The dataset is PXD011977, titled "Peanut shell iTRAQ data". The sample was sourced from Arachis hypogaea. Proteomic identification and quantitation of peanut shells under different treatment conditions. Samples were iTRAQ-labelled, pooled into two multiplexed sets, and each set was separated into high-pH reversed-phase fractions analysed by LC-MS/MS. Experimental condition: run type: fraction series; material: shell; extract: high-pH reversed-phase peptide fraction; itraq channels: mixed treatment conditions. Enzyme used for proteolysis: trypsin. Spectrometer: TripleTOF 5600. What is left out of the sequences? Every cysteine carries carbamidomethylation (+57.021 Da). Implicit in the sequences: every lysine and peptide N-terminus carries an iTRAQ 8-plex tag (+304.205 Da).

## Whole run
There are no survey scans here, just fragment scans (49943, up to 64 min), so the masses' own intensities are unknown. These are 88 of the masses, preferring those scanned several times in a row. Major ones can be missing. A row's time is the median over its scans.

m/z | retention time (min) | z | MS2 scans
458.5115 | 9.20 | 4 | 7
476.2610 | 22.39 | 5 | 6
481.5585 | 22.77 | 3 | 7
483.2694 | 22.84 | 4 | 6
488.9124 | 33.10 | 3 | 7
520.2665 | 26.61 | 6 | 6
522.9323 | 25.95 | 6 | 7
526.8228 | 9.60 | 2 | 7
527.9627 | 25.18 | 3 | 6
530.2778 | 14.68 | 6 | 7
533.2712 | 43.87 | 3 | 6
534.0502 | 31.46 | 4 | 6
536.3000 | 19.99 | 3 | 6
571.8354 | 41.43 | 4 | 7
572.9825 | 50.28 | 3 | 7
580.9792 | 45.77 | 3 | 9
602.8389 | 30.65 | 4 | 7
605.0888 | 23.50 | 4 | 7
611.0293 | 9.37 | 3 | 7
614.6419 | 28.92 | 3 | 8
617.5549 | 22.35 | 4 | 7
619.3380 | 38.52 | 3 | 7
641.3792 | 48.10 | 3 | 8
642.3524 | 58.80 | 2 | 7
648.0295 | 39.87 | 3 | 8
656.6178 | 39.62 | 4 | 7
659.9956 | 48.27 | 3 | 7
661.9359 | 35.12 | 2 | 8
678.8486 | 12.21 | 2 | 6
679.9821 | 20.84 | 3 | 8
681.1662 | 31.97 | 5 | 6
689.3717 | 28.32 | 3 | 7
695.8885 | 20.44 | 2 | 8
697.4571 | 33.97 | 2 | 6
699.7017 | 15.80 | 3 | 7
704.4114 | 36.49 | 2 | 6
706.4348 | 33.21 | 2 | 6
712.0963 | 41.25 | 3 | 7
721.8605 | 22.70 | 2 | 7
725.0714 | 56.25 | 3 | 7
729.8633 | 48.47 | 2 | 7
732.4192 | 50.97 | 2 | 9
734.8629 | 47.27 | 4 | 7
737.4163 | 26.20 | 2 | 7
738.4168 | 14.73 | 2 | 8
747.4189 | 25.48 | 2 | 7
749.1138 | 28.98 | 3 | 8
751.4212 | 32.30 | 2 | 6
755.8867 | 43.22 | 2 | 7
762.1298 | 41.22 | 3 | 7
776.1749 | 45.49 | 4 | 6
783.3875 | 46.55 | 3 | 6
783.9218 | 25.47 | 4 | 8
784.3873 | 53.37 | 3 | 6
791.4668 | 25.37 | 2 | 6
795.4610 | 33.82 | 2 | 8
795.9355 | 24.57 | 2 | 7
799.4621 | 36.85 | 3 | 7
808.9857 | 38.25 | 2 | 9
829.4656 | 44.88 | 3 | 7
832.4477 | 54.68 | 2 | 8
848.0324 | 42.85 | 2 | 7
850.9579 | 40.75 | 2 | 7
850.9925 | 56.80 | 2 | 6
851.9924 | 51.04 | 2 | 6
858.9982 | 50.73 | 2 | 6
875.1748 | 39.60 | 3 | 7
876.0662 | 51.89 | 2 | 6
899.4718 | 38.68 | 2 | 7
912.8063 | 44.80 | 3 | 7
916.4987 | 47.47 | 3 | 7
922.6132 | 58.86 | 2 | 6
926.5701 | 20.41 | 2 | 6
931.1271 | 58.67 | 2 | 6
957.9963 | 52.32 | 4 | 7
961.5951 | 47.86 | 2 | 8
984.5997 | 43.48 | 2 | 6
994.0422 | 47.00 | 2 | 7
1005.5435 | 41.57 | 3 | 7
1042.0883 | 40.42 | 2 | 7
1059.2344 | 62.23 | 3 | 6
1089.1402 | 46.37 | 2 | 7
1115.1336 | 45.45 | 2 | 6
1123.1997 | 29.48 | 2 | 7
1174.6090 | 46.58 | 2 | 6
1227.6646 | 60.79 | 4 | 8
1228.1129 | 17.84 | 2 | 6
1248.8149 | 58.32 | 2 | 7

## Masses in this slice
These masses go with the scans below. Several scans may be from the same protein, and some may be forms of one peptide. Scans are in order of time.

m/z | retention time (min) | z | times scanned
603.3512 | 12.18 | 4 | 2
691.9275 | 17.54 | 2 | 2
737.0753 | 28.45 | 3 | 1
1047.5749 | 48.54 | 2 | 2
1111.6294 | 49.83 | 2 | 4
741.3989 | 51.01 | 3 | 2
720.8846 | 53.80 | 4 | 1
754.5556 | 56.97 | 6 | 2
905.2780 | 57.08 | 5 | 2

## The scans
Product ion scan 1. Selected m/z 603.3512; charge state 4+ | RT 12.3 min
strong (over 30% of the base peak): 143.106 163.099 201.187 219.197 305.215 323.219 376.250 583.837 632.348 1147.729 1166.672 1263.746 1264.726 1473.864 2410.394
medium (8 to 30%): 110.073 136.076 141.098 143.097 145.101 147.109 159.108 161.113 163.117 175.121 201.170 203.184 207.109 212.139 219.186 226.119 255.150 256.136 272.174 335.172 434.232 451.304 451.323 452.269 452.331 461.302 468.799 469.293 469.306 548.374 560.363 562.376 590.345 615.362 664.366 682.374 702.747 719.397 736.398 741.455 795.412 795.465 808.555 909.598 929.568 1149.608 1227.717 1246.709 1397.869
Top candidate: AKEPLPPGTVLSSPRPR 90%
Interpreted peaks: 175.121 (y1 +R) | 272.174 (y2 +P) | 1166.672 (y11) | 583.837 (y11^2+) | 1263.746 (y12 +P) | 1473.864 (y14 +PL) | 376.250 (b1 +A) | 808.555 (b2 +K) | 469.306 (b3^2+ +E) | 1147.729 (b5 +PL) | 255.150 (y2-NH3) | 682.374 (y6-NH3) | 795.465 (y7-NH3) | 1246.709 (y12-NH3) | 741.455 (b9-H2O^2+) | 909.598 (a3) | 305.215 (tag ion)

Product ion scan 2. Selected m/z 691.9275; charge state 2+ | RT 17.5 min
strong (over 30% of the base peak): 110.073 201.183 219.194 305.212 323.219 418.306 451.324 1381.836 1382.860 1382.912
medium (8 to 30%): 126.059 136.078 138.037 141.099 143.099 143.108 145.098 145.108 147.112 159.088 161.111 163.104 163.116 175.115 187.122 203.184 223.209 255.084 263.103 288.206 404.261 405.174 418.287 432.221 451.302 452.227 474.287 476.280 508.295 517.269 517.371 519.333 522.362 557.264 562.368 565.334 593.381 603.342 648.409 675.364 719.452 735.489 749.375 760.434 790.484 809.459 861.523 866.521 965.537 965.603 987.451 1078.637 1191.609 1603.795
Top candidate: IVMAAAAK 85%; alternatively another sequence or form 15%
Interpreted peaks: 451.324 (y1 +K) | 522.362 (y2 +A) | 866.521 (y6) | 965.603 (y7 +V) | 418.306 (b1 +I) | 517.371 (b2 +V) | 648.409 (b3 +M) | 719.452 (b4 +A) | 790.484 (b5 +A) | 861.523 (b6 +A)

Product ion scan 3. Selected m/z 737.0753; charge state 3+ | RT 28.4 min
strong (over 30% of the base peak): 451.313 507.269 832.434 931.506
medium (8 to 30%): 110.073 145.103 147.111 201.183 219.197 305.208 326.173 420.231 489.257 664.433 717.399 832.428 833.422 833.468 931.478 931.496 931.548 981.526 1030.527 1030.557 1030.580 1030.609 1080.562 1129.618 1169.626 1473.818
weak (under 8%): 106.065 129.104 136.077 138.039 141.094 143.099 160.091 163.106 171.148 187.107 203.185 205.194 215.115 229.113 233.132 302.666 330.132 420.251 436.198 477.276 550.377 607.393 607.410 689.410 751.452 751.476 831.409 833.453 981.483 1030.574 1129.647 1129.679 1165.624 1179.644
Top candidate: DSPLDVVVVN[+0.9840]DSGGVK 95%
Interpreted peaks: 451.313 (y1 +K) | 550.377 (y2 +V) | 607.410 (y3 +G) | 664.433 (y4 +G) | 751.452 (y5 +S) | 981.526 (y7 +N[+0.9840]D) | 1080.562 (y8 +V) | 1179.644 (y9 +V) | 689.410 (y11^2+ +VV) | 507.269 (b2 +DS) | 717.399 (b4 +PL) | 832.434 (b5 +D) | 931.506 (b6 +V) | 1030.574 (b7 +V) | 1129.647 (b8 +V) | 489.257 (b2-H2O) | 326.173 (internal-PLD) | 330.132 (internal-VN[+0.9840]D)

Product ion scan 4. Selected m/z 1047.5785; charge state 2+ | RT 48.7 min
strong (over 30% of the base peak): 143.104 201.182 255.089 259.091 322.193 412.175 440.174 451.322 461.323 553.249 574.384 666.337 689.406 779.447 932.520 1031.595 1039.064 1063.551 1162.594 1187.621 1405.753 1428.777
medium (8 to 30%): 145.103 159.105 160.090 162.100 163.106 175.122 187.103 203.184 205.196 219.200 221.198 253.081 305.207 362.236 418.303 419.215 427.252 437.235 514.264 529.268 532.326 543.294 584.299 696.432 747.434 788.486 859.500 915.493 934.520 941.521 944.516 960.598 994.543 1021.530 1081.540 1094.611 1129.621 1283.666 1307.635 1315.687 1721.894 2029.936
Top candidate: GVLDVCDVPLVSVDFR 99%
Interpreted peaks: 175.122 (y1 +R) | 322.193 (y2 +F) | 932.520 (y8) | 1031.595 (y9 +V) | 362.236 (b1 +G) | 574.384 (b3 +VL) | 689.406 (b4 +D) | 788.486 (b5 +V) | 1063.551 (b7 +CD) | 1162.594 (b8 +V) | 915.493 (y8-NH3) | 1039.064 (prec-NH3^2+)

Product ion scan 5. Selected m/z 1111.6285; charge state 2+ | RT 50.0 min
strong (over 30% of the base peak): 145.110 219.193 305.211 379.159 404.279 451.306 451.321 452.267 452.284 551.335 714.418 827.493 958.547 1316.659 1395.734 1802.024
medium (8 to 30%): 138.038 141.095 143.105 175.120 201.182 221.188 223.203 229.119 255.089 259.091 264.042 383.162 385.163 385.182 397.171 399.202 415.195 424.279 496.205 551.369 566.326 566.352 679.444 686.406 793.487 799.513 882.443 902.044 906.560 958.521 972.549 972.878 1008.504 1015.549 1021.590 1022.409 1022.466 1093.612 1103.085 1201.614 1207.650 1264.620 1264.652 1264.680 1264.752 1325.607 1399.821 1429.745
Top candidate: FVYLMGADDINLDK 99%
Interpreted peaks: 451.321 (y1 +K) | 566.352 (y2 +D) | 679.444 (y3 +L) | 793.487 (y4 +N) | 906.560 (y5 +I) | 1021.590 (y6 +D) | 1207.650 (y8 +AD) | 1264.680 (y9 +G) | 1395.734 (y10 +M) | 452.284 (b1 +F) | 714.418 (b3 +VY) | 827.493 (b4 +L) | 958.547 (b5 +M) | 1201.614 (b8 +GAD) | 1316.659 (b9 +D) | 1429.745 (b10 +I) | 799.513 (a4) | 1103.085 (prec-NH3^2+)

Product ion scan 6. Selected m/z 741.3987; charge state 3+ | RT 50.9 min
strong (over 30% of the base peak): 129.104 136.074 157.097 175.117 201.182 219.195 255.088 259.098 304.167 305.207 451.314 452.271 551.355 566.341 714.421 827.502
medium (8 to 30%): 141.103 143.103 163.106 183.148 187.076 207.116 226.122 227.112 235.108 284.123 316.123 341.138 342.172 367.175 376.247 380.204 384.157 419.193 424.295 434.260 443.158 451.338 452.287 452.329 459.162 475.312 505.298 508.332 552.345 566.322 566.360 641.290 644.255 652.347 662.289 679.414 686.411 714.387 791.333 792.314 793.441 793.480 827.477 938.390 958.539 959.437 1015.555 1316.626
The same neutral mass as scan 5, at another charge. The peaks in common include scan 5's b1, b3, b4, b5, y1, y2 and y4.
Top candidate: FVYLMGADDINLDK 99%
Interpreted peaks: 451.314 (y1 +K) | 566.341 (y2 +D) | 793.480 (y4 +NL) | 452.287 (b1 +F) | 551.355 (b2 +V) | 714.421 (b3 +Y) | 827.502 (b4 +L) | 958.539 (b5 +M) | 1015.555 (b6 +G) | 1316.626 (b9 +ADD) | 686.411 (a3) | 136.074 (imm. Y)

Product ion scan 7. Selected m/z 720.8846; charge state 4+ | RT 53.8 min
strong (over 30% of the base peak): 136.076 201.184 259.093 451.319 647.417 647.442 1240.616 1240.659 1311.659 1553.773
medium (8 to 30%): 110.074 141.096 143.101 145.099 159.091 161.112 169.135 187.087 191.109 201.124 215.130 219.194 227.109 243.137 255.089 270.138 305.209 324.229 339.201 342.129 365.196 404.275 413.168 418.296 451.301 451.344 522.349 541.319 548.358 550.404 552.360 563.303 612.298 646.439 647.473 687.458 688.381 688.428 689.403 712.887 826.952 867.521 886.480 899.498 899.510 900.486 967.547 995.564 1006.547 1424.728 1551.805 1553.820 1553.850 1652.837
Top candidate: VHFPNPEDAIEVFVDGYPVK 99%
Interpreted peaks: 451.319 (y1 +K) | 647.442 (y3 +PV) | 324.229 (y3^2+) | 867.521 (y5 +GY) | 541.319 (y7^2+ +VD) | 404.275 (b1 +V) | 899.510 (b5) | 563.303 (b7^2+ +PE) | 1240.616 (b8 +D) | 1311.659 (b9 +A) | 1424.728 (b10 +I) | 712.887 (b10^2+) | 1553.773 (b11 +E) | 1652.837 (b12 +V) | 612.298 (b8-NH3^2+) | 342.129 (internal-PED) | 413.168 (internal-PEDA) | 110.074 (imm. H) | 136.076 (imm. Y)

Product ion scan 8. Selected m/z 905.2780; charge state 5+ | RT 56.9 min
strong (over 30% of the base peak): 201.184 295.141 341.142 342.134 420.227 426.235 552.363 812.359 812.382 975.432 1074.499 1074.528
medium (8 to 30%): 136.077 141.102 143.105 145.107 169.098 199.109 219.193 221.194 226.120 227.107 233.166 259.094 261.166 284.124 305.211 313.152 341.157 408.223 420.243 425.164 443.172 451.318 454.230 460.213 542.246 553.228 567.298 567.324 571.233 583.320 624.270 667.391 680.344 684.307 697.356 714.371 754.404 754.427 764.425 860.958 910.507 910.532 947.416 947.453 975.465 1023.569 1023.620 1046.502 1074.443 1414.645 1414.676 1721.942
Top candidate: DYNDYVPADGIIFFIAPEDTQIPAGSIGGGTLGVSDTK 90%
Interpreted peaks: 451.318 (y1 +K) | 552.363 (y2 +T) | 667.391 (y3 +D) | 754.427 (y4 +S) | 910.507 (y6 +GV) | 860.958 (y16^2+) | 420.243 (b1 +D) | 697.356 (b3 +YN) | 812.382 (b4 +D) | 975.432 (b5 +Y) | 1074.499 (b6 +V) | 1414.645 (b10) | 1023.569 (y19-NH3^2+) | 1046.502 (a6) | 226.120 (internal-PAG) | 284.124 (internal-PAD) | 313.152 (internal-PAGS) | 341.142 (internal-PADG) | 426.235 (internal-PAGSI) | 454.230 (internal-PADGI) | 571.233 (internal-PEDTQ) | 136.077 (imm. Y) | 305.211 (tag ion)

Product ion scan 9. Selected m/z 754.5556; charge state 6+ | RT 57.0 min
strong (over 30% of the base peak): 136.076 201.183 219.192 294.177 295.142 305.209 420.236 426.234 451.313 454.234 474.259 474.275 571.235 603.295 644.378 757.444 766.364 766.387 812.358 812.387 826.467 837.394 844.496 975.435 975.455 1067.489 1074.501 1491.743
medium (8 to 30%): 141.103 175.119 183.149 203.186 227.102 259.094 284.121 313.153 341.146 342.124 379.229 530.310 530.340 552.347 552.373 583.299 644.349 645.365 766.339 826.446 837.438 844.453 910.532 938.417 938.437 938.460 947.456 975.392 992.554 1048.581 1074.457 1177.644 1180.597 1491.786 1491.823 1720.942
The same neutral mass as scan 8, at another charge and at about the same time. The peaks in common include scan 8's b1, b4, b5, b6, y1 and y2.
Top candidate: DYNDYVPADGIIFFIAPEDTQIPAGSIGGGTLGVSDTK 60%; alternatively another sequence or form 40%
Interpreted peaks: 451.313 (y1 +K) | 552.373 (y2 +T) | 910.532 (y6) | 1720.942 (y16) | 420.236 (b1 +D) | 583.299 (b2 +Y) | 812.387 (b4 +ND) | 975.435 (b5 +Y) | 1074.501 (b6 +V) | 284.121 (internal-PAD) | 341.146 (internal-PADG) | 426.234 (internal-PAGSI) | 571.235 (internal-PEDTQ) | 136.076 (imm. Y)

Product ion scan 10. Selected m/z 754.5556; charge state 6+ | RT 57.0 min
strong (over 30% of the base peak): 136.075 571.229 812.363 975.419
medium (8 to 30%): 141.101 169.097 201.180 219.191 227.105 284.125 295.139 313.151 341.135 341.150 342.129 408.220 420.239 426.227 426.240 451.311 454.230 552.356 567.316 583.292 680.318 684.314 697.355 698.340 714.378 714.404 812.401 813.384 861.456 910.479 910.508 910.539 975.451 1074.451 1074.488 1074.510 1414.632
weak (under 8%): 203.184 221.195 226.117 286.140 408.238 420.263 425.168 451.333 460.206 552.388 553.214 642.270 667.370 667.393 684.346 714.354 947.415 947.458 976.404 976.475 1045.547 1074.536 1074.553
The same neutral mass as scan 8, in a different charge state and at about the same time. Recurring here: scan 8's b4, b5, b6, b10, y1, y2, y3 and y6.
Top candidate: DYNDYVPADGIIFFIAPEDTQIPAGSIGGGTLGVSDTK 90%
Interpreted peaks: 451.311 (y1 +K) | 552.356 (y2 +T) | 667.393 (y3 +D) | 910.508 (y6 +GVS) | 420.239 (b1 +D) | 583.292 (b2 +Y) | 697.355 (b3 +N) | 812.363 (b4 +D) | 975.451 (b5 +Y) | 1074.510 (b6 +V) | 1414.632 (b10) | 680.318 (b3-NH3) | 226.117 (internal-PAG) | 286.140 (internal-DGI) | 342.129 (internal-PED) | 571.229 (internal-PEDTQ) | 684.314 (internal-PEDTQI) | 136.075 (imm. Y)

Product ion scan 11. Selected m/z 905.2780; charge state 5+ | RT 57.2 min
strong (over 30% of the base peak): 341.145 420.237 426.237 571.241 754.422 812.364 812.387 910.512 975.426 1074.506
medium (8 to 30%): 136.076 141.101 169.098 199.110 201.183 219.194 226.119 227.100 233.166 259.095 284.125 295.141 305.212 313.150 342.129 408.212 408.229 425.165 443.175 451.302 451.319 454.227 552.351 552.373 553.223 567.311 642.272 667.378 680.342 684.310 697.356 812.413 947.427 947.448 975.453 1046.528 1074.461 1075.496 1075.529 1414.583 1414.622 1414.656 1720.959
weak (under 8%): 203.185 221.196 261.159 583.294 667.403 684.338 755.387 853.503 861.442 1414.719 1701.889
The same precursor as scan 8 and at about the same time. Recurring here: scan 8's b5, b6, b10, y1, y2, y3, y4 and y6.
Top candidate: DYNDYVPADGIIFFIAPEDTQIPAGSIGGGTLGVSDTK 90%
Interpreted peaks: 451.319 (y1 +K) | 552.373 (y2 +T) | 667.403 (y3 +D) | 754.422 (y4 +S) | 853.503 (y5 +V) | 910.512 (y6 +G) | 1720.959 (y16) | 420.237 (b1 +D) | 583.294 (b2 +Y) | 697.356 (b3 +N) | 812.364 (b4 +D) | 975.426 (b5 +Y) | 1074.506 (b6 +V) | 1414.656 (b10) | 947.448 (a5) | 226.119 (internal-PAG) | 284.125 (internal-PAD) | 313.150 (internal-PAGS) | 341.145 (internal-PADG) | 342.129 (internal-PED) | 408.229 (internal-IFF) | 426.237 (internal-PAGSI) | 443.175 (internal-PEDT) | 454.227 (internal-PADGI) | 567.311 (internal-PADGII) | 571.241 (internal-PEDTQ) | 136.076 (imm. Y) | 305.212 (tag ion)

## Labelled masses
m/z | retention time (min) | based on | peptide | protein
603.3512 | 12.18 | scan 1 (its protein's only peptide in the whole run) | AKEPLPPGTVLSSPRPR | HMG-Y-related protein A (A0A445C661) (rests on one peptide)
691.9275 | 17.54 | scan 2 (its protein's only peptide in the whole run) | IVMAAAAK | Aldehyde dehydrogenase (A0A445CDC1) (rests on one peptide)
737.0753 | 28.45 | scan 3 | DSPLDVVVVN[+0.9840]DSGGVK | Glyceraldehyde-3-phosphate dehydrogenase (A0A445CD15)
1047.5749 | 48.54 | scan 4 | GVLDVCDVPLVSVDFR | Glyceraldehyde-3-phosphate dehydrogenase (A0A445CD15)
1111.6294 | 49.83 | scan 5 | FVYLMGADDINLDK | NADH dehydrogenase [ubiquinone] iron-sulfur protein 1, mitochondrial (A0A445DQB8)
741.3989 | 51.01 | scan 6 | FVYLMGADDINLDK | NADH dehydrogenase [ubiquinone] iron-sulfur protein 1, mitochondrial (A0A445DQB8)
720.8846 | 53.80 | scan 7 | VHFPNPEDAIEVFVDGYPVK | NADH dehydrogenase [ubiquinone] iron-sulfur protein 1, mitochondrial (A0A445DQB8)
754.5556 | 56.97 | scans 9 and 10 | DYNDYVPADGIIFFIAPEDTQIPAGSIGGGTLGVSDTK | Legume lectin domain-containing protein (A0A445BCS4)
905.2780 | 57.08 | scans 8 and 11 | DYNDYVPADGIIFFIAPEDTQIPAGSIGGGTLGVSDTK | Legume lectin domain-containing protein (A0A445BCS4)

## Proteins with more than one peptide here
- Scans 3 and 4: 2 peptides of Glyceraldehyde-3-phosphate dehydrogenase (Ahy_A07g034900, A0A445CD15). These scans cover residues 109-124 and 359-374 of its 452 residues.
- Scans 5, 6 and 7: 2 peptides of NADH dehydrogenase [ubiquinone] iron-sulfur protein 1, mitochondrial (Ahy_A03g011295, A0A445DQB8). These scans cover residues 63-82 and 578-591 of its 742 residues.